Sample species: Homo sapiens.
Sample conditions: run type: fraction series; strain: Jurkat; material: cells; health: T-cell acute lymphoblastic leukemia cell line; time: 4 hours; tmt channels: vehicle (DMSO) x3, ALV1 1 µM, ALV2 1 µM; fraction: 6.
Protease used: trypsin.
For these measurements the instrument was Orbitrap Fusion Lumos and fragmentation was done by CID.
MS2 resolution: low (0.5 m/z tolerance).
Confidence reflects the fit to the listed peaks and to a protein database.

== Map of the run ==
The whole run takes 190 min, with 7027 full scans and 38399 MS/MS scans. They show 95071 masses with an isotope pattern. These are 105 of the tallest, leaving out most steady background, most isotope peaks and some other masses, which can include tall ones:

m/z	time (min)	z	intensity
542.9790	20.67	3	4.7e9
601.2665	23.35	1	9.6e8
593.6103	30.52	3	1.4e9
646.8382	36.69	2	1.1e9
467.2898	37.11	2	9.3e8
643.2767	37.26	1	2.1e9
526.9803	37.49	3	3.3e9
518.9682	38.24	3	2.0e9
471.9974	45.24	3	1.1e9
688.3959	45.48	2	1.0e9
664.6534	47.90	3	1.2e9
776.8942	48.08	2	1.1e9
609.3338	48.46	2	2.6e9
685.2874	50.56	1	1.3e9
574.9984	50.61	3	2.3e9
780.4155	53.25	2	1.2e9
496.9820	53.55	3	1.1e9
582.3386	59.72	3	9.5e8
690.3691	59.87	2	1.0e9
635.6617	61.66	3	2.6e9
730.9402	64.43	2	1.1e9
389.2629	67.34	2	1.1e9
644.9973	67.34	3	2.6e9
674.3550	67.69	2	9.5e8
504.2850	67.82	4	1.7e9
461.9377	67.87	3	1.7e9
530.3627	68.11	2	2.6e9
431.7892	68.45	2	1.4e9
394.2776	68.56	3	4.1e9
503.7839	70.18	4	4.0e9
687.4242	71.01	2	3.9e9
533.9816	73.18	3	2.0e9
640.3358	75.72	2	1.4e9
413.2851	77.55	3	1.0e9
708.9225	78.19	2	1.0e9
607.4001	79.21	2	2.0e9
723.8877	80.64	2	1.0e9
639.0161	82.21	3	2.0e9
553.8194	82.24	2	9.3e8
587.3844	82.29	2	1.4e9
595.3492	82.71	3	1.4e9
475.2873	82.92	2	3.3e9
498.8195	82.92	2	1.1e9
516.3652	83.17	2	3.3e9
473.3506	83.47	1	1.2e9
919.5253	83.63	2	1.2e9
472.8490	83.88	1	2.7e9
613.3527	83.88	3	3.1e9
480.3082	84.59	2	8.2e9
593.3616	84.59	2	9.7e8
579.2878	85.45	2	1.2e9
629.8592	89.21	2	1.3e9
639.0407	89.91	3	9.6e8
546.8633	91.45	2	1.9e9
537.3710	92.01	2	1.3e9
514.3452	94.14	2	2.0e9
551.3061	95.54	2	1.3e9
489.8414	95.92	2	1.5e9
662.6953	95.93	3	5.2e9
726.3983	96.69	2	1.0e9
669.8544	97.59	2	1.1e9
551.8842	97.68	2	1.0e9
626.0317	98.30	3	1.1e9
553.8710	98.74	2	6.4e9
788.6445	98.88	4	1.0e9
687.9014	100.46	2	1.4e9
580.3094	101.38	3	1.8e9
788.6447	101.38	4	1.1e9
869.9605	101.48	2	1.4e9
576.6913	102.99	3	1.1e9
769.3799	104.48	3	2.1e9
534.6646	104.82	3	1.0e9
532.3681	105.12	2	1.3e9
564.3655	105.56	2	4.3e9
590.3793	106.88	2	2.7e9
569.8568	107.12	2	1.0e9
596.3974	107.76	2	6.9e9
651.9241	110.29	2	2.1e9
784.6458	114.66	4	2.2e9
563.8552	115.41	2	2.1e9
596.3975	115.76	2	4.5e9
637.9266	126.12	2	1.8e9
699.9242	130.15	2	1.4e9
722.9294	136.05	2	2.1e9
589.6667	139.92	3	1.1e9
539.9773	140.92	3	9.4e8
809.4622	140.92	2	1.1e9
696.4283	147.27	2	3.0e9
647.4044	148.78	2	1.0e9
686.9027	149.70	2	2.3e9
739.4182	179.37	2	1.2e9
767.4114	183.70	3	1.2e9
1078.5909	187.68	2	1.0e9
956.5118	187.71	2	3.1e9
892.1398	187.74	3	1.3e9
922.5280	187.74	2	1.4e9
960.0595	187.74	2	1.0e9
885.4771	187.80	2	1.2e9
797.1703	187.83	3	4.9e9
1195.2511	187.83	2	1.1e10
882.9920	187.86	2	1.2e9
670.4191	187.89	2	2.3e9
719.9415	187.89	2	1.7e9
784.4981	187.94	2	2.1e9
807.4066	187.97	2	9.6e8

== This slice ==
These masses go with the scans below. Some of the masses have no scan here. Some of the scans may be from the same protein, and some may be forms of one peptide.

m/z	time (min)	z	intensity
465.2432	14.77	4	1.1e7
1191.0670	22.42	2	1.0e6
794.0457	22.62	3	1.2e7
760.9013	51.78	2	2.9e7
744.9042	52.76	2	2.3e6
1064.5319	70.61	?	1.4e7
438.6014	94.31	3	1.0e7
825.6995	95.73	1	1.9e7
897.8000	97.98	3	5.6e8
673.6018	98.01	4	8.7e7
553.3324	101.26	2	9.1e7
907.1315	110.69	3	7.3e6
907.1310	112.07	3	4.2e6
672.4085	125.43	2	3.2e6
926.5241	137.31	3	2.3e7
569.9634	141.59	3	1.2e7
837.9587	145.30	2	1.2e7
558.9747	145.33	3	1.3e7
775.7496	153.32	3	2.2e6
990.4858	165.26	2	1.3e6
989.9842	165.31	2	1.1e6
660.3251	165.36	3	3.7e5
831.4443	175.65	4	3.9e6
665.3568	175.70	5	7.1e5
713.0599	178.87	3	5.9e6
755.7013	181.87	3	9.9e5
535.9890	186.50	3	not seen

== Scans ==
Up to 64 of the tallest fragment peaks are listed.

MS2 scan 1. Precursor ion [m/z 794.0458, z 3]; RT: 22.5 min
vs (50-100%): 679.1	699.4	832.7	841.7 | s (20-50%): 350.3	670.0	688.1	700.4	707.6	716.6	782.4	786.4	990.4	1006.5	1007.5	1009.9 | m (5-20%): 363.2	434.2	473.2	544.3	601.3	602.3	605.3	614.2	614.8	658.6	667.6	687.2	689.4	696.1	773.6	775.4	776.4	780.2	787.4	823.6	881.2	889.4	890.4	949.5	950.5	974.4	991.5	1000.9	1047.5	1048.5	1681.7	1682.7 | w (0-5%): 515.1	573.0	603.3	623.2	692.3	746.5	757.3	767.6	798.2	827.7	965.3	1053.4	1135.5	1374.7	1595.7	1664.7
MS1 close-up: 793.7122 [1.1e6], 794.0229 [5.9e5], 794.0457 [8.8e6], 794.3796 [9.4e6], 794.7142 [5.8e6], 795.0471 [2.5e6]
Candidate: (+229.16)-GADAGSSGGTGPTEGYSPPAASTR
P(correct): 0.99
Source protein: Isoform 2 of Protein VCF1 (VCF1, Q969W3-2) (or a close relative)
Peak labels: 363.2 -> y3 +STR; 434.2 -> y4 +A; 602.3 -> y6 +PA; 699.4 -> y7 +P; 350.3 -> y7++; 786.4 -> y8 +S; 949.5 -> y9 +Y; 1006.5 -> y10 +G; 1135.5 -> y11 +E; 667.6 -> y13++ +PT; 696.1 -> y14++ +G; 746.5 -> y15++ +T; 473.2 -> b3 +(+229.16)-GAD; 544.3 -> b4 +A; 601.3 -> b5 +G; 775.4 -> b7 +SS; 889.4 -> b9 +GG; 990.4 -> b10 +T; 573.0 -> b12++ +GP; 623.2 -> b13++ +T; 1374.7 -> b14 +E; 716.6 -> b15++ +G; 1681.7 -> b17 +YS; 841.7 -> b17++; 974.4 -> b20++ +PPA; 1009.9 -> b21++ +A; 757.3 -> b7-H2O; 614.2 -> b13-H2O++; 679.1 -> b14-H2O++; 707.6 -> b15-H2O++; 832.7 -> b17-H2O++; 688.1 -> b14++ or b6; 1047.5 -> b11 or y23++; 603.3 -> y6 iso1; 700.4 -> y7 iso1; 787.4 -> y8 iso1; 991.5 -> b10 iso1; 1007.5 -> y10 iso1

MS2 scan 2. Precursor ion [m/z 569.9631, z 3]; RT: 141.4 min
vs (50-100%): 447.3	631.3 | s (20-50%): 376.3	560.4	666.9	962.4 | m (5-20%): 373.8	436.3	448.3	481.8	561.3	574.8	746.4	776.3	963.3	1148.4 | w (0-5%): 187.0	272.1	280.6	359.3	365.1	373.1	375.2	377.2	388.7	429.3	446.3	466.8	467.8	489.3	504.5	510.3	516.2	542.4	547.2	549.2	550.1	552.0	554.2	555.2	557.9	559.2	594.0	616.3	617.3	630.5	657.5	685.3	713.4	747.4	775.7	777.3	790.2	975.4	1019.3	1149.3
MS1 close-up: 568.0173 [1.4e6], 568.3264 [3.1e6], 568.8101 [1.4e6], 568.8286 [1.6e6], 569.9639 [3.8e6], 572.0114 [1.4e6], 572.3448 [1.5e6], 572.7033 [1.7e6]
Candidate: (+229.16)-EPC(+57.02)C(+57.02)WWLAK(+229.16)
P(correct): 0.99
Source protein: Isoform 4 of Fragile X messenger ribonucleoprotein 1 (FMR1, Q06787-5) (or a close relative)
Peak labels: 376.3 -> y1 +K(+229.16); 447.3 -> y2 +A; 560.4 -> y3 +L; 746.4 -> y4 +W; 373.8 -> y4++; 466.8 -> y5++ +W; 616.3 -> b3 +(+229.16)-EPC(+57.02); 776.3 -> b4 +C(+57.02); 962.4 -> b5 +W; 481.8 -> b5++; 1148.4 -> b6 +W; 574.8 -> b6++; 631.3 -> b7++ +L; 666.9 -> b8++ +A; 377.2 -> y1 iso1; 448.3 -> y2 iso1; 561.3 -> y3 iso1; 617.3 -> b3 iso1; 747.4 -> y4 iso1; 777.3 -> b4 iso1; 963.3 -> b5 iso1; 1149.3 -> b6 iso1

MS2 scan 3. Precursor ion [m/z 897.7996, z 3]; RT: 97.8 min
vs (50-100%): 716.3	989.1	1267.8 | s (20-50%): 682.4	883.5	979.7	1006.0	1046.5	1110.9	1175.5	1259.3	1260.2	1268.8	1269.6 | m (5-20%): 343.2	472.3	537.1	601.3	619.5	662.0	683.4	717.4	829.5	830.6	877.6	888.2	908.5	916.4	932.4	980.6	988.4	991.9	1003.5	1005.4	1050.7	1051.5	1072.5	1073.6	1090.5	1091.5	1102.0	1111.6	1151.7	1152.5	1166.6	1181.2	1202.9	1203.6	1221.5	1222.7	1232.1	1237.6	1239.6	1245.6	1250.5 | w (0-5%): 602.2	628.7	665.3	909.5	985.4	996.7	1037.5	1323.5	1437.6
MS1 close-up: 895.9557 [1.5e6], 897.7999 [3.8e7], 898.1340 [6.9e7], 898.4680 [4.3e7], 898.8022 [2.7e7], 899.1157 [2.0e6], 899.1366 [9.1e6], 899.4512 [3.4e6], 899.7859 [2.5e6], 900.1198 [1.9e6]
Candidate: (+229.16)-LEEDISSSMTNSTAASRPPVTLR
P(correct): 0.99
Source protein: Poly(rC)-binding protein 2 (PCBP2, Q15366)
Peak labels: 682.4 -> y6; 628.7 -> y12++; 932.4 -> y18++; 988.4 -> y19++ +I; 1046.5 -> y20++ +D; 1110.9 -> y21++ +E; 1175.5 -> y22++ +E; 343.2 -> b1 +(+229.16)-L; 472.3 -> b2 +E; 601.3 -> b3 +E; 716.3 -> b4 +D; 829.5 -> b5 +I; 916.4 -> b6 +S; 1003.5 -> b7 +S; 1090.5 -> b8 +S; 1221.5 -> b9 +M; 1005.4 -> b17++; 1152.5 -> b20++ +PPV; 1202.9 -> b21++ +T; 1259.3 -> b22++ +L; 665.3 -> y6-NH3; 908.5 -> y8-NH3; 1050.7 -> y10-NH3; 1151.7 -> y11-NH3; 1237.6 -> y12-H2O; 619.5 -> y12-H2O++; 985.4 -> b7-H2O; 1072.5 -> b8-H2O; 1203.6 -> b9-H2O; 979.7 -> y19-H2O++ or y9-NH3; 1250.5 -> b22-H2O++ or b22-NH3++; 602.2 -> b3 iso1; 683.4 -> y6 iso1; 717.4 -> b4 iso1; 830.6 -> b5 iso1; 909.5 -> y8-NH3 iso1; 1051.5 -> y10-NH3 iso1; 1073.6 -> b8-H2O iso1; 1222.7 -> b9 iso1

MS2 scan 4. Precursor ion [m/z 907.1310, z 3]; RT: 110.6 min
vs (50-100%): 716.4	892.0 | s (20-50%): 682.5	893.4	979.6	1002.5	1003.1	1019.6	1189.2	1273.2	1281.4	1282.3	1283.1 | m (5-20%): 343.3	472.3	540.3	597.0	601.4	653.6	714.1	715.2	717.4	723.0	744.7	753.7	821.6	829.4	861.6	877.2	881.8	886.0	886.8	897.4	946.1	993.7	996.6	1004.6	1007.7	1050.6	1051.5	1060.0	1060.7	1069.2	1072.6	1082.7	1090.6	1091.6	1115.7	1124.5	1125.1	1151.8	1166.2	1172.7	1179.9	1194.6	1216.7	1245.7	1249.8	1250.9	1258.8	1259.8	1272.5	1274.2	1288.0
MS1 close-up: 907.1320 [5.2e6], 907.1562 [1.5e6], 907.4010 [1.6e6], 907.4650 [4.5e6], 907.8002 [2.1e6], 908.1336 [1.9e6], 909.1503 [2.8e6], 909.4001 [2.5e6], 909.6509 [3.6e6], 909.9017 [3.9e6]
Candidate: (+229.16)-LEEDISSSMTNS(+27.99)TAASRPPVTLR
P(correct): 0.35
Also possible: (+229.16)-LEEDISSSMT(+27.99)NSTAASRPPVTLR (0.20); (+229.16)-LEEDISSSMTNST(+27.99)AASRPPVTLR (0.15); (+229.16)-LEEDISSS(+27.99)MTNSTAASRPPVTLR (0.05)
The fragments leave the site open.
Source protein: Poly(rC)-binding protein 2 (PCBP2, Q15366), if the peptide is right
Peak labels (best match): 682.5 -> y6; 996.6 -> y9 +ASR; 946.1 -> y18++; 1002.5 -> y19++ +I; 1060.0 -> y20++ +D; 1124.5 -> y21++ +E; 1189.2 -> y22++ +E; 343.3 -> b1 +(+229.16)-L; 472.3 -> b2 +E; 601.4 -> b3 +E; 716.4 -> b4 +D; 829.4 -> b5 +I; 1090.6 -> b8 +SSS; 1019.6 -> b17++; 1166.2 -> b20++ +PPV; 1216.7 -> b21++ +T; 1273.2 -> b22++ +L; 821.6 -> y7-NH3; 1050.6 -> y10-NH3; 993.7 -> y19-H2O++; 1115.7 -> y21-H2O++; 1072.6 -> b8-H2O; 717.4 -> b4 iso1; 1051.5 -> y10-NH3 iso1

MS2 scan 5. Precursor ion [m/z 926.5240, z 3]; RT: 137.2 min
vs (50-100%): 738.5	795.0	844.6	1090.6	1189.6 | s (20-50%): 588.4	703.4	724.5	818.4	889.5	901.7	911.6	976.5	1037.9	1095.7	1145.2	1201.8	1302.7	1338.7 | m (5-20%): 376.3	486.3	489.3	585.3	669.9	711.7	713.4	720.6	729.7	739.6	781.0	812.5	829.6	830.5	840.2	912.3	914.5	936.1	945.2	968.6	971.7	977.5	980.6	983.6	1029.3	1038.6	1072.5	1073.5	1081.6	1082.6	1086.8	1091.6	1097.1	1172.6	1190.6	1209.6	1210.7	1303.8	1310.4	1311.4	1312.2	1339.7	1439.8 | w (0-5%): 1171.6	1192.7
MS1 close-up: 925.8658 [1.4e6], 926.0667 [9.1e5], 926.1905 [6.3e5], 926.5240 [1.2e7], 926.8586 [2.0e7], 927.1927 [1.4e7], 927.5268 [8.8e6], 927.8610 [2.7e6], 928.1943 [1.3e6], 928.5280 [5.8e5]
Candidate: (+229.16)-QQVQVVGLQEHLVNSADDVIK(+229.16)
P(correct): 0.99
Source protein: Kinesin-like protein KIF2C (KIF2C, Q99661)
Peak labels: 376.3 -> y1 +K(+229.16); 489.3 -> y2 +I; 588.4 -> y3 +V; 703.4 -> y4 +D; 818.4 -> y5 +D; 889.5 -> y6 +A; 976.5 -> y7 +S; 1090.6 -> y8 +N; 1189.6 -> y9 +V; 1302.7 -> y10 +L; 1439.8 -> y11 +H; 720.6 -> y11++; 983.6 -> y16++; 1097.1 -> y18++ +QV; 486.3 -> b2 +(+229.16)-QQ; 585.3 -> b3 +V; 713.4 -> b4 +Q; 812.5 -> b5 +V; 911.6 -> b6 +V; 968.6 -> b7 +G; 1081.6 -> b8 +L; 1209.6 -> b9 +Q; 1338.7 -> b10 +E; 669.9 -> b10++; 738.5 -> b11++ +H; 795.0 -> b12++ +L; 844.6 -> b13++ +V; 901.7 -> b14++ +N; 945.2 -> b15++ +S; 980.6 -> b16++ +A; 1037.9 -> b17++ +D; 1095.7 -> b18++ +D; 1145.2 -> b19++ +V; 1201.8 -> b20++ +I; 1072.5 -> y8-H2O; 1073.5 -> y8-NH3; 1171.6 -> y9-H2O; 1172.6 -> y9-NH3; 936.1 -> b15-H2O++; 971.7 -> b16-H2O++; 1029.3 -> b17-H2O++; 1086.8 -> b18-H2O++; 977.5 -> y7 iso1; 1082.6 -> b8 iso1; 1091.6 -> y8 iso1; 1190.6 -> y9 iso1; 1303.8 -> y10 iso1; 1339.7 -> b10 iso1

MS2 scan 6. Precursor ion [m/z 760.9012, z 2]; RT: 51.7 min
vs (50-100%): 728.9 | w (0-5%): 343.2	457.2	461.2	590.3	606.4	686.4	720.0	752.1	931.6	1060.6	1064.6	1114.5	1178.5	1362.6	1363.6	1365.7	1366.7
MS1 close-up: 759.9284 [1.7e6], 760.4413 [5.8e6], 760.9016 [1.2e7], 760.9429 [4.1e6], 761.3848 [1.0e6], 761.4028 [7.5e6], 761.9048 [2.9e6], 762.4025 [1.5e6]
Candidate: (+229.16)-LAM(+15.99)QLEEQASR
P(correct): 0.90
Source protein: Kinesin-like protein KIF2C (KIF2C, Q99661)
Peak labels: 461.2 -> y4; 343.2 -> b1 +(+229.16)-L; 931.6 -> b6; 1060.6 -> b7 +E; 752.1 -> prec-H2O++

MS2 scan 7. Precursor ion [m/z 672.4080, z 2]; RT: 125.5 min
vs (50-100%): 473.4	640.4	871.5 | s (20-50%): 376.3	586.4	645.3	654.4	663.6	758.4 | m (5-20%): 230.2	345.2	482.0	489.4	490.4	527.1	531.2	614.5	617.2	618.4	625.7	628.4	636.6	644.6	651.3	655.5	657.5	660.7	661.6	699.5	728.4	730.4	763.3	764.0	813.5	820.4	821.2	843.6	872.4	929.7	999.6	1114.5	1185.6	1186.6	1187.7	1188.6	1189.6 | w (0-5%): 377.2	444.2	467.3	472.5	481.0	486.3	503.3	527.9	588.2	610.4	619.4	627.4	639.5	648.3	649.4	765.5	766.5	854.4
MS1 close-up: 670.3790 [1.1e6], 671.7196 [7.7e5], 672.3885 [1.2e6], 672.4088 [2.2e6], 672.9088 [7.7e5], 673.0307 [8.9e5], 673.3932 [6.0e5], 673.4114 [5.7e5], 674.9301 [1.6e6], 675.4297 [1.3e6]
Candidate: (+229.16)-DWNILPK(+229.16)
P(correct): 0.99
Source protein: Coiled-coil domain-containing protein 15 (CCDC15, Q0P6D6)
Peak labels: 376.3 -> y1 +K(+229.16); 473.4 -> y2 +P; 586.4 -> y3 +L; 699.5 -> y4 +I; 813.5 -> y5 +N; 999.6 -> y6 +W; 345.2 -> b1 +(+229.16)-D; 531.2 -> b2 +W; 645.3 -> b3 +N; 758.4 -> b4 +I; 871.5 -> b5 +L; 627.4 -> b3-H2O; 628.4 -> b3-NH3; 854.4 -> b5-NH3; 503.3 -> a2; 617.2 -> a3; 730.4 -> a4; 663.6 -> prec-H2O++; 377.2 -> y1 iso1; 872.4 -> b5 iso1

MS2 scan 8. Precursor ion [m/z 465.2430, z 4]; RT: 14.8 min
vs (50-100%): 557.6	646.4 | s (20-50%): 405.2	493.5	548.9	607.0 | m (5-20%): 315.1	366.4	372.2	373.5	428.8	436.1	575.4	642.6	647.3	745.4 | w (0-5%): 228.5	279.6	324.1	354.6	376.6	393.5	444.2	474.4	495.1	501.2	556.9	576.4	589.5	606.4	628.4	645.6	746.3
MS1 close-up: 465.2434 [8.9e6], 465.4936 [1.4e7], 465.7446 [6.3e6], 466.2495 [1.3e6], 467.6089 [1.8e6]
Candidate: (+229.16)-DETAVQDYHGHK(+229.16)
P(correct): 0.99
Source protein: Prolyl endopeptidase (PREP, P48147)
Peak labels: 436.1 -> y5++; 493.5 -> y6++ +D; 557.6 -> y7++ +Q; 372.2 -> y7+++; 607.0 -> y8++ +V; 405.2 -> y8+++; 642.6 -> y9++ +A; 474.4 -> b2 +(+229.16)-DE; 575.4 -> b3 +T; 646.4 -> b4 +A; 745.4 -> b5 +V; 628.4 -> b4-H2O; 576.4 -> b3 iso1; 647.3 -> b4 iso1; 746.3 -> b5 iso1

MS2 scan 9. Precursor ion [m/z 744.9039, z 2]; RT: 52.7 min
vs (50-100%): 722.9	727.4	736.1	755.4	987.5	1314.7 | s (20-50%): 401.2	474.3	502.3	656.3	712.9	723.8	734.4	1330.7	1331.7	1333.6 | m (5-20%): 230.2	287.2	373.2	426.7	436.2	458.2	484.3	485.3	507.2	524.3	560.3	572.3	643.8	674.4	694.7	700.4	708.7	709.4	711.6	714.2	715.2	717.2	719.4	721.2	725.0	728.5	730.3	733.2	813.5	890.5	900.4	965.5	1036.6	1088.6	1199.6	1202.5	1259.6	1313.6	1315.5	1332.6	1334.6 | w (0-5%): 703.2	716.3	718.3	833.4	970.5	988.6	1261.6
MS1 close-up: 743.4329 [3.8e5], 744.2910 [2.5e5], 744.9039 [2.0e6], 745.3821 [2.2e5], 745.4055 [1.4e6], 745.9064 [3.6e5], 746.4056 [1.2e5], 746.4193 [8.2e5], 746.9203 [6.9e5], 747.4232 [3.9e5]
Candidate: (+229.16)-GNTPGVPLAYDR
P(correct): 0.99
Source protein: Coiled-coil domain-containing protein 15 (CCDC15, Q0P6D6)
Peak labels: 524.3 -> y4; 734.4 -> y6 +PL; 833.4 -> y7 +V; 890.5 -> y8 +G; 987.5 -> y9 +P; 1088.6 -> y10 +T; 1202.5 -> y11 +N; 287.2 -> b1 +(+229.16)-G; 401.2 -> b2 +N; 502.3 -> b3 +T; 656.3 -> b5 +PG; 755.4 -> b6 +V; 965.5 -> b8 +PL; 1036.6 -> b9 +A; 1199.6 -> b10 +Y; 1314.7 -> b11 +D; 436.2 -> y3-NH3; 507.2 -> y4-NH3; 970.5 -> y9-NH3; 484.3 -> b3-H2O; 485.3 -> b3-NH3; 373.2 -> a2; 474.3 -> a3; 727.4 -> a6; 736.1 -> prec-H2O++; 988.6 -> y9 iso1; 1315.5 -> b11 iso1

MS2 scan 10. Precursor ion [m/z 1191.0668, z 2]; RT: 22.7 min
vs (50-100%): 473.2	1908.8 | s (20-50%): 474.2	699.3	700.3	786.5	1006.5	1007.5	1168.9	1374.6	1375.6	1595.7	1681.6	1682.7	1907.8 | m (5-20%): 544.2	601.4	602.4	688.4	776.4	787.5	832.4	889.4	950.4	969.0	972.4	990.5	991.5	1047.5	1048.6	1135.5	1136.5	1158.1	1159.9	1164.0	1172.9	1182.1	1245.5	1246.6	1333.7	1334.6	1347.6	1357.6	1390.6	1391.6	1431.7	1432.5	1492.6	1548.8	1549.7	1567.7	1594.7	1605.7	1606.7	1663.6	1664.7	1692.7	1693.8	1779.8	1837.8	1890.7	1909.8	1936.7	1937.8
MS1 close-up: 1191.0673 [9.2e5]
Candidate: (+229.16)-GADAGSSGGTGPTEGYSPPAASTR via the M+1 peak
P(correct): 0.99
Source protein: Isoform 2 of Protein VCF1 (VCF1, Q969W3-2) (or a close relative)
Peak labels: 602.4 -> y6; 699.3 -> y7 +P; 786.5 -> y8 +S; 1006.5 -> y10 +GY; 1135.5 -> y11 +E; 1333.7 -> y13 +PT; 1390.6 -> y14 +G; 1548.8 -> y16 +GT; 1605.7 -> y17 +G; 1692.7 -> y18 +S; 1779.8 -> y19 +S; 1907.8 -> y21 +AG; 473.2 -> b3 +(+229.16)-GAD; 544.2 -> b4 +A; 601.4 -> b5 +G; 688.4 -> b6 +S; 832.4 -> b8 +SG; 889.4 -> b9 +G; 990.5 -> b10 +T; 1047.5 -> b11 +G; 1245.5 -> b13 +PT; 1374.6 -> b14 +E; 1431.7 -> b15 +G; 1594.7 -> b16 +Y; 1681.6 -> b17 +S; 1890.7 -> y21-NH3; 972.4 -> b10-H2O; 1357.6 -> b14-NH3; 1663.6 -> b17-H2O; 474.2 -> b3 iso1; 787.5 -> y8 iso1; 1007.5 -> y10 iso1; 1048.6 -> b11 iso1; 1136.5 -> y11 iso1; 1246.6 -> b13 iso1

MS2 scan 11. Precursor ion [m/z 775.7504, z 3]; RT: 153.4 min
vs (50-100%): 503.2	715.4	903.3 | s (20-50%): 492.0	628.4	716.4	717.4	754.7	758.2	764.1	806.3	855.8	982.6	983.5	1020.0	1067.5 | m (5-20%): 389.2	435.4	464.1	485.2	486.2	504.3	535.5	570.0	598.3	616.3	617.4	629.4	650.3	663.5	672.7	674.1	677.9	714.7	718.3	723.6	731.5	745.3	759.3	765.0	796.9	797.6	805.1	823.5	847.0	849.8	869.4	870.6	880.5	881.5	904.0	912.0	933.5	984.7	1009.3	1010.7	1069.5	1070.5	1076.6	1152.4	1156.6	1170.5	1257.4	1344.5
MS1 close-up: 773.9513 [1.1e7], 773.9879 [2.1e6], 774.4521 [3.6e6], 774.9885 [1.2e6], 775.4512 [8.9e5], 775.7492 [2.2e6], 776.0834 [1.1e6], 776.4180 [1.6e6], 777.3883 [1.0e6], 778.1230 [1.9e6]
Candidate: (+229.16)-IATISPGISSC(+57.02)EYTLNTLR
P(correct): 0.99
Source protein: Kinesin-like protein KIF2C (KIF2C, Q99661)
Peak labels: 389.2 -> y3 +TLR; 503.2 -> y4 +N; 616.3 -> y5 +L; 717.4 -> y6 +T; 880.5 -> y7 +Y; 806.3 -> y14++; 628.4 -> b4; 715.4 -> b5 +S; 869.4 -> b7 +PG; 982.6 -> b8 +I; 1069.5 -> b9 +S; 535.5 -> b9++; 1156.6 -> b10 +S; 723.6 -> b12++ +C(+57.02)E; 805.1 -> b13++ +Y; 912.0 -> b15++ +TL; 1020.0 -> b17++ +NT; 485.2 -> y4-H2O; 486.2 -> y4-NH3; 598.3 -> y5-H2O; 663.5 -> y11-H2O++; 570.0 -> b10-H2O++; 1010.7 -> b17-H2O++; 504.3 -> y4 iso1; 617.4 -> y5 iso1; 629.4 -> b4 iso1; 716.4 -> b5 iso1; 718.3 -> y6 iso1

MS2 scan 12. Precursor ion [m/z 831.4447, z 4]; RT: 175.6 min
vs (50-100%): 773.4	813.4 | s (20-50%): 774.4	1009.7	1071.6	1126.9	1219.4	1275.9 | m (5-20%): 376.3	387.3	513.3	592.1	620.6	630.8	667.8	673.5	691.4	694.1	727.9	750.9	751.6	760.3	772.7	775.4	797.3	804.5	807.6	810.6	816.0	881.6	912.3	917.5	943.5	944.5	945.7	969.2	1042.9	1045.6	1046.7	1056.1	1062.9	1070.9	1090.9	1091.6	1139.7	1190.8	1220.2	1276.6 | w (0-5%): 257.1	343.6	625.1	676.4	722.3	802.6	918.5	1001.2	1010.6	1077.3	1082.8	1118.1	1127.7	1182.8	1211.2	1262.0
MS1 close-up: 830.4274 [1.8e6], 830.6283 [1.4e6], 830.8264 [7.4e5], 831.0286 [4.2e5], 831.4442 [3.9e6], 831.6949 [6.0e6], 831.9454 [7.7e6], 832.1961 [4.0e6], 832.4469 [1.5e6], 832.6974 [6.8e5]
Candidate: (+229.16)-SVQFLIQHGFNFNQQYAQGIPYHK(+229.16)
P(correct): 0.99
Source protein: Target of EGR1 protein 1 (TOE1, Q96GM8)
Peak labels: 376.3 -> y1 +K(+229.16); 513.3 -> y2 +H; 676.4 -> y3 +Y; 773.4 -> y4 +P; 387.3 -> y4++; 943.5 -> y6 +GI; 1071.6 -> y7 +Q; 969.2 -> y14++; 1070.9 -> y16++ +GF; 1139.7 -> y17++ +H; 760.3 -> y17+++; 691.4 -> b4; 804.5 -> b5 +L; 917.5 -> b6 +I; 1045.6 -> b7 +Q; 1182.8 -> b8 +H; 620.6 -> b9++ +G; 694.1 -> b10++ +F; 750.9 -> b11++ +N; 881.6 -> b13++ +FN; 945.7 -> b14++ +Q; 1009.7 -> b15++ +Q; 1126.9 -> b17++ +YA; 1190.8 -> b18++ +Q; 1219.4 -> b19++ +G; 1275.9 -> b20++ +I; 774.4 -> y4 iso1; 918.5 -> b6 iso1; 944.5 -> y6 iso1; 1046.7 -> b7 iso1

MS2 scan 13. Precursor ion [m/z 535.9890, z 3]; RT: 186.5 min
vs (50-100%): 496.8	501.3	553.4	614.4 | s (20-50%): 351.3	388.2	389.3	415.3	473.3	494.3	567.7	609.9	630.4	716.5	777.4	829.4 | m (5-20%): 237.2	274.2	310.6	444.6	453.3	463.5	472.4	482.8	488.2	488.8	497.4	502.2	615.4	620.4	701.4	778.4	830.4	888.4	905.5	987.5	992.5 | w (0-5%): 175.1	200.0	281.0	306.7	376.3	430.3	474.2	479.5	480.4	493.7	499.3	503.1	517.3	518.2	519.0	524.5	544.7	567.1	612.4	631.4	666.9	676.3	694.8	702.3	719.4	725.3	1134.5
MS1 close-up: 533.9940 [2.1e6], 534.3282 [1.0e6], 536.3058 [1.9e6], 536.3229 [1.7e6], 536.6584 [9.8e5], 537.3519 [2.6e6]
Candidate: (+229.16)-SISLAQYLINVR
P(correct): 0.99
Source protein: Poly(rC)-binding protein 2 (PCBP2, Q15366)
Peak labels: 175.1 -> y1 +R; 274.2 -> y2 +V; 388.2 -> y3 +N; 501.3 -> y4 +I; 614.4 -> y5 +L; 777.4 -> y6 +Y; 905.5 -> y7 +Q; 453.3 -> y7++; 488.8 -> y8++ +A; 430.3 -> b2 +(+229.16)-SI; 517.3 -> b3 +S; 630.4 -> b4 +L; 701.4 -> b5 +A; 351.3 -> b5++; 829.4 -> b6 +Q; 415.3 -> b6++; 992.5 -> b7 +Y; 496.8 -> b7++; 553.4 -> b8++ +L; 609.9 -> b9++ +I; 666.9 -> b10++ +N; 716.5 -> b11++ +V; 499.3 -> b3-H2O; 612.4 -> b4-H2O; 502.2 -> y4 iso1; 615.4 -> y5 iso1; 631.4 -> b4 iso1; 702.3 -> b5 iso1; 778.4 -> y6 iso1; 830.4 -> b6 iso1

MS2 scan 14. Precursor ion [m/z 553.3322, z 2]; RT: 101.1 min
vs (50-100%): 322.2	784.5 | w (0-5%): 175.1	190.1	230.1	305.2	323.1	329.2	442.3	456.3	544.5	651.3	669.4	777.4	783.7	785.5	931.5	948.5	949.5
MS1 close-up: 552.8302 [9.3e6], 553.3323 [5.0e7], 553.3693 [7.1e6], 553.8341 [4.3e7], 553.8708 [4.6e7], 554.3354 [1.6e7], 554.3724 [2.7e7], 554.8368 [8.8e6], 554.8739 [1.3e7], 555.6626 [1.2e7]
Candidate: (+229.16)-VINIDFR
P(correct): 0.99
Source protein: Prolyl endopeptidase (PREP, P48147)
Peak labels: 175.1 -> y1 +R; 322.2 -> y2 +F; 329.2 -> b1 +(+229.16)-V; 442.3 -> b2 +I; 669.4 -> b4 +NI; 784.5 -> b5 +D; 305.2 -> y2-NH3; 785.5 -> b5 iso1

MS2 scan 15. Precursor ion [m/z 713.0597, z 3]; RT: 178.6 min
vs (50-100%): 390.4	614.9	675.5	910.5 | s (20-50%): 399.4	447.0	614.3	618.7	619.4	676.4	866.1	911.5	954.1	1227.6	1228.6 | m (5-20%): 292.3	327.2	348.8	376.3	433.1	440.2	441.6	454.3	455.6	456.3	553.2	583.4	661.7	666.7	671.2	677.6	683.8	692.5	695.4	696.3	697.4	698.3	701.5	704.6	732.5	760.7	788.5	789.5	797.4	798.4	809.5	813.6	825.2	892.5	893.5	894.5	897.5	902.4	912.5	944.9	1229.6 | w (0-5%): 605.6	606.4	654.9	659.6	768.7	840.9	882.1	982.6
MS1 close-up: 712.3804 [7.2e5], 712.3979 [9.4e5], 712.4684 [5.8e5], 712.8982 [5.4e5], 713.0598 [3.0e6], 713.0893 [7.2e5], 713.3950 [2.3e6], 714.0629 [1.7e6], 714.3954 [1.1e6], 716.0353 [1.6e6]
Candidate: (+229.16)-SHELTIPNDLIGC(+57.02)IIGR
P(correct): 0.99
Source protein: Poly(rC)-binding protein 2 (PCBP2, Q15366)
Peak labels: 788.5 -> y7; 1227.6 -> y11; 614.3 -> y11++; 671.2 -> y12++ +I; 454.3 -> b2 +(+229.16)-SH; 583.4 -> b3 +E; 292.3 -> b3++; 696.3 -> b4 +L; 348.8 -> b4++; 797.4 -> b5 +T; 399.4 -> b5++; 910.5 -> b6 +I; 618.7 -> b9++ +PND; 675.5 -> b10++ +L; 892.5 -> b6-H2O; 944.9 -> b15-H2O++ or b15-NH3++; 789.5 -> y7 iso1; 798.4 -> b5 iso1; 893.5 -> b6-H2O iso1

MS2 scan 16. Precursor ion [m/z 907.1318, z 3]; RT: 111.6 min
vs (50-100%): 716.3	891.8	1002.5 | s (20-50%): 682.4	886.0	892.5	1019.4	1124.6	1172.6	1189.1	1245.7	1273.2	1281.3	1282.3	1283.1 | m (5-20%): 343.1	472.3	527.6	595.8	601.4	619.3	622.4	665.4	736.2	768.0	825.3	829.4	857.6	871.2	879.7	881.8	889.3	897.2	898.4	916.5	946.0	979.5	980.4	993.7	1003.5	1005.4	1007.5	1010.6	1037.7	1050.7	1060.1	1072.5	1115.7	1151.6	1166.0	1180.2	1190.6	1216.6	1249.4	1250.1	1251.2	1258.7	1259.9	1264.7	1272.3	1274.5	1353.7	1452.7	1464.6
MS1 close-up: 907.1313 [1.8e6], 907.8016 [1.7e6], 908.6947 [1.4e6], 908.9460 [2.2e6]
Candidate: (+229.16)-LEEDISSS(+27.99)MTNSTAASRPPVTLR
P(correct): 0.35
Also possible: (+229.16)-LEEDISSSMT(+27.99)NSTAASRPPVTLR (0.15); (+229.16)-LEEDISSSMTNS(+27.99)TAASRPPVTLR (0.15); (+229.16)-LEEDISS(+27.99)SMTNSTAASRPPVTLR (0.05)
The fragments leave the site open.
Source protein: Poly(rC)-binding protein 2 (PCBP2, Q15366), if the peptide is right
Peak labels (best match): 682.4 -> y6; 736.2 -> y14++; 946.0 -> y18++; 1002.5 -> y19++ +I; 1060.1 -> y20++ +D; 1124.6 -> y21++ +E; 1189.1 -> y22++ +E; 343.1 -> b1 +(+229.16)-L; 472.3 -> b2 +E; 601.4 -> b3 +E; 716.3 -> b4 +D; 829.4 -> b5 +I; 916.5 -> b6 +S; 1464.6 -> b11; 1019.4 -> b17++; 1166.0 -> b20++ +PPV; 1216.6 -> b21++ +T; 1273.2 -> b22++ +L; 665.4 -> y6-NH3; 979.5 -> y9-NH3; 1050.7 -> y10-NH3; 993.7 -> y19-H2O++; 1115.7 -> y21-H2O++; 1180.2 -> y22-H2O++; 1010.6 -> b17-H2O++; 898.4 -> b6-H2O or b15++; 980.4 -> y9-NH3 iso1

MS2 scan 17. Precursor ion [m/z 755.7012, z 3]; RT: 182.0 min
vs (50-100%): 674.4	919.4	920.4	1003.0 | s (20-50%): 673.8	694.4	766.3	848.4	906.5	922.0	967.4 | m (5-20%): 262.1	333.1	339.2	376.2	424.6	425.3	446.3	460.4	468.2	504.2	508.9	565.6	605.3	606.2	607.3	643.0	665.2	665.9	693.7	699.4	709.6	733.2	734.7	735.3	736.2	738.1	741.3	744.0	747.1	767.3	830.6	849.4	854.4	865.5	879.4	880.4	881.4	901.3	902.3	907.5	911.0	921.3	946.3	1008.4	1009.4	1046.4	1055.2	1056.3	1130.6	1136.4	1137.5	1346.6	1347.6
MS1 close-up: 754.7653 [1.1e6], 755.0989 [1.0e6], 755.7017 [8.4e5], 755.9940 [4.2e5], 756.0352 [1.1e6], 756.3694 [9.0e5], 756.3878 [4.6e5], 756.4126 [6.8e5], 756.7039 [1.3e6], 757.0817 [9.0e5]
Candidate: (+229.16)-SMDGDIAPLQEIC(+57.02)C(+57.02)LASR
P(correct): 0.99
Source protein: 2-amino-3-ketobutyrate coenzyme A ligase, mitochondrial (GCAT, O75600)
Peak labels: 262.1 -> y2 +SR; 333.1 -> y3 +A; 446.3 -> y4 +L; 606.2 -> y5 +C(+57.02); 766.3 -> y6 +C(+57.02); 879.4 -> y7 +I; 1008.4 -> y8 +E; 1136.4 -> y9 +Q; 1346.6 -> y11 +PL; 673.8 -> y11++; 709.6 -> y12++ +A; 735.3 -> b5; 848.4 -> b6 +I; 919.4 -> b7 +A; 460.4 -> b7++; 830.6 -> b13++; 967.4 -> b15++ +C(+57.02)L; 1046.4 -> b17++ +AS; 741.3 -> b12-H2O++; 607.3 -> y5 iso1; 736.2 -> b5 iso1; 767.3 -> y6 iso1; 920.4 -> b7 iso1; 1009.4 -> y8 iso1

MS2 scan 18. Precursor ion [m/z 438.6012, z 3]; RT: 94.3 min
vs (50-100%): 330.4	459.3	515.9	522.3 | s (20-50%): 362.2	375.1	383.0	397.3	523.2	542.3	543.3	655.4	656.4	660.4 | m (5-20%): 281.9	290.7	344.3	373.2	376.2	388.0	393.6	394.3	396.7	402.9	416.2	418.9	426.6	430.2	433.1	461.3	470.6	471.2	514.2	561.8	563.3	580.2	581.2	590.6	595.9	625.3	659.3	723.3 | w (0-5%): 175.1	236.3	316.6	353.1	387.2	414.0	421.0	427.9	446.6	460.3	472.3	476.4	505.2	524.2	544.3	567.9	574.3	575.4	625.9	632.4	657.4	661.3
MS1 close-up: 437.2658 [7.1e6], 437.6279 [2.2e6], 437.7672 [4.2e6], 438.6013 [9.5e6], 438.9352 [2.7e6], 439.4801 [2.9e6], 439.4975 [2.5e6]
Candidate: (+229.16)-IQALHFSLR
P(correct): 0.99
Source protein: Ankyrin repeat and SOCS box protein 6 (ASB6, Q9NWX5)
Peak labels: 175.1 -> y1 +R; 375.1 -> y3 +SL; 522.3 -> y4 +F; 659.3 -> y5 +H; 330.4 -> y5++; 471.2 -> b2 +(+229.16)-IQ; 542.3 -> b3 +A; 655.4 -> b4 +L; 396.7 -> b5++ +H

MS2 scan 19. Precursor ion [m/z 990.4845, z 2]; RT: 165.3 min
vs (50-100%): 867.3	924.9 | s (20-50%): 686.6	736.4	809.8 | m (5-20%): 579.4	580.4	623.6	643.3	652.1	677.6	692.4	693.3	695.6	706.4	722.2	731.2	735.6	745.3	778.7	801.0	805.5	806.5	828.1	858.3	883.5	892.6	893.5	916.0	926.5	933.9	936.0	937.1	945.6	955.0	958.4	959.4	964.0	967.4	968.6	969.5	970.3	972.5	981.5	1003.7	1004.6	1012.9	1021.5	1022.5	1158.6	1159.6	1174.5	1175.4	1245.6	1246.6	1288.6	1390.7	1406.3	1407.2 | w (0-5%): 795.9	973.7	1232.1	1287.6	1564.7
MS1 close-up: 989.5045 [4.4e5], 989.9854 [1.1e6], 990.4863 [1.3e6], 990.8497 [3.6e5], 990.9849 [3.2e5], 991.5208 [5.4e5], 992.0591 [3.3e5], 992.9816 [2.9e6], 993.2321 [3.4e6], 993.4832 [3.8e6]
Candidate: (+229.16)-WYLLSEHSGSVEDDI via the M+1 peak
P(correct): 0.99
Source protein: Ankyrin repeat and SOCS box protein 6 (ASB6, Q9NWX5)
Peak labels: 958.4 -> y9; 1174.5 -> y11 +SE; 1287.6 -> y12 +L; 579.4 -> b2 +(+229.16)-WY; 692.4 -> b3 +L; 805.5 -> b4 +L; 892.6 -> b5 +S; 1021.5 -> b6 +E; 1158.6 -> b7 +H; 1245.6 -> b8 +S; 809.8 -> b12++; 867.3 -> b13++ +D; 924.9 -> b14++ +D; 893.5 -> b5 iso1

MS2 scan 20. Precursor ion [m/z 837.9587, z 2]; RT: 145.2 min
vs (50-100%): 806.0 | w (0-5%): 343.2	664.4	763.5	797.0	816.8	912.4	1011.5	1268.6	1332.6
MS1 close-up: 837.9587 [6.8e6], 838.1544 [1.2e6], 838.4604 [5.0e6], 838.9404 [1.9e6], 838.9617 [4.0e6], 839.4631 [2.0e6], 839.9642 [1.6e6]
Candidate: (+229.16)-LSAYVSYGGLLM(+15.99)R
P(correct): 0.90
Source protein: DNA-directed RNA polymerases I, II, and III subunit RPABC3 (POLR2H, P52434)
Peak labels: 912.4 -> y8; 1011.5 -> y9 +V; 1332.6 -> y12 +SAY; 343.2 -> b1 +(+229.16)-L; 664.4 -> b4 +SAY; 763.5 -> b5 +V

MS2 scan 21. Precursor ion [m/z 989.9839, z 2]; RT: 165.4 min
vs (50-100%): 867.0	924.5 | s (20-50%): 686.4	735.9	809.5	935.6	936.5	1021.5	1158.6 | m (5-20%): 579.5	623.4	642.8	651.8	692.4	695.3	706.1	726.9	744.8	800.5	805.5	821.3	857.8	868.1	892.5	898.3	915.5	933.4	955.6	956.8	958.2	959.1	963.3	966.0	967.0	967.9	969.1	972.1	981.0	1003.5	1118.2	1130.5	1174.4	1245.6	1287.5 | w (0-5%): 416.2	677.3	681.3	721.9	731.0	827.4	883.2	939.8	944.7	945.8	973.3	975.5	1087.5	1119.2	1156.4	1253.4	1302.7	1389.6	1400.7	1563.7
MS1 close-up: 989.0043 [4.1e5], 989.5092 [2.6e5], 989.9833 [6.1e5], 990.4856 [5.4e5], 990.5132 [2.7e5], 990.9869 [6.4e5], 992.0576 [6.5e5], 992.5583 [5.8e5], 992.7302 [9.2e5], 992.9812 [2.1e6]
Candidate: (+229.16)-WYLLSEHSGSVEDDI
P(correct): 0.99
Source protein: Ankyrin repeat and SOCS box protein 6 (ASB6, Q9NWX5)
Peak labels: 677.3 -> y6; 821.3 -> y8 +SG; 1087.5 -> y10 +EH; 1174.4 -> y11 +S; 1287.5 -> y12 +L; 1400.7 -> y13 +L; 1563.7 -> y14 +Y; 416.2 -> b1 +(+229.16)-W; 692.4 -> b3 +YL; 805.5 -> b4 +L; 892.5 -> b5 +S; 1021.5 -> b6 +E; 1158.6 -> b7 +H; 1245.6 -> b8 +S; 623.4 -> b8++; 1302.7 -> b9 +G; 651.8 -> b9++; 1389.6 -> b10 +S; 695.3 -> b10++; 809.5 -> b12++ +VE; 867.0 -> b13++ +D; 924.5 -> b14++ +D; 1156.4 -> y11-H2O; 1003.5 -> b6-H2O; 1130.5 -> a7; 981.0 -> prec-H2O++

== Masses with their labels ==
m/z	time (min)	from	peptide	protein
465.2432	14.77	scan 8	(+229.16)-DETAVQDYHGHK(+229.16)	PREP
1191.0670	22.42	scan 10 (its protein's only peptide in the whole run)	(+229.16)-GADAGSSGGTGPTEGYSPPAASTR via the M+1 peak	VCF1 (or a close relative) (rests on one peptide)
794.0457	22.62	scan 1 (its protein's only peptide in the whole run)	(+229.16)-GADAGSSGGTGPTEGYSPPAASTR	VCF1 (or a close relative) (rests on one peptide)
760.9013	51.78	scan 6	(+229.16)-LAM(+15.99)QLEEQASR	KIF2C
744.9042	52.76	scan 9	(+229.16)-GNTPGVPLAYDR	CCDC15
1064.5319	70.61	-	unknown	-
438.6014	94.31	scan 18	(+229.16)-IQALHFSLR	ASB6
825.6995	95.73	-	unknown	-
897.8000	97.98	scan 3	(+229.16)-LEEDISSSMTNSTAASRPPVTLR	PCBP2
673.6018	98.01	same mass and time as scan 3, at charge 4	(+229.16)-LEEDISSSMTNSTAASRPPVTLR	PCBP2
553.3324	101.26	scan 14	(+229.16)-VINIDFR	PREP
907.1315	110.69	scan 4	(+229.16)-LEEDISSSMTNS(+27.99)TAASRPPVTLR (only a guess)	PCBP2, if the peptide is right
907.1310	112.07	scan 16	(+229.16)-LEEDISSS(+27.99)MTNSTAASRPPVTLR (only a guess)	PCBP2, if the peptide is right
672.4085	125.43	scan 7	(+229.16)-DWNILPK(+229.16)	CCDC15
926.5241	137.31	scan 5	(+229.16)-QQVQVVGLQEHLVNSADDVIK(+229.16)	KIF2C
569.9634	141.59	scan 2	(+229.16)-EPC(+57.02)C(+57.02)WWLAK(+229.16)	FMR1 (or a close relative)
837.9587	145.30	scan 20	(+229.16)-LSAYVSYGGLLM(+15.99)R	POLR2H
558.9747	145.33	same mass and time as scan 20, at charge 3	(+229.16)-LSAYVSYGGLLM(+15.99)R	POLR2H
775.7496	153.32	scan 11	(+229.16)-IATISPGISSC(+57.02)EYTLNTLR	KIF2C
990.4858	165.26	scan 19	(+229.16)-WYLLSEHSGSVEDDI via the M+1 peak	ASB6
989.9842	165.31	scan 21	(+229.16)-WYLLSEHSGSVEDDI	ASB6
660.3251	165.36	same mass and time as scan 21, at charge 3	(+229.16)-WYLLSEHSGSVEDDI	ASB6
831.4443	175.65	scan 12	(+229.16)-SVQFLIQHGFNFNQQYAQGIPYHK(+229.16)	TOE1
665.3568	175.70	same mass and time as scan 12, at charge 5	(+229.16)-SVQFLIQHGFNFNQQYAQGIPYHK(+229.16)	TOE1
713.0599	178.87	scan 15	(+229.16)-SHELTIPNDLIGC(+57.02)IIGR	PCBP2
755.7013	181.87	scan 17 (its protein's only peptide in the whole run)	(+229.16)-SMDGDIAPLQEIC(+57.02)C(+57.02)LASR	GCAT (rests on one peptide)
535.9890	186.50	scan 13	(+229.16)-SISLAQYLINVR	PCBP2

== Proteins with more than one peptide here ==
- Scans 3, 13 and 15: 3 peptides of Poly(rC)-binding protein 2 (PCBP2, Q15366). These scans cover residues 79-101, 289-305 and 343-354 of its 365 residues. Scans 4 and 16 may belong here too.
- Scans 5, 6 and 11: 3 peptides of Kinesin-like protein KIF2C (KIF2C, Q99661). These scans cover residues 427-447, 562-580 and 706-716 of its 725 residues.
- Scans 7 and 9: 2 peptides of Coiled-coil domain-containing protein 15 (CCDC15, Q0P6D6). These scans cover residues 550-556 and 731-742 of its 951 residues.
- Scans 8 and 14: 2 peptides of Prolyl endopeptidase (PREP, P48147). These scans cover residues 12-23 and 313-319 of its 710 residues.
- Scans 18, 19 and 21: 2 peptides of Ankyrin repeat and SOCS box protein 6 (ASB6, Q9NWX5). These scans cover residues 358-366 and 407-421 of its 421 residues.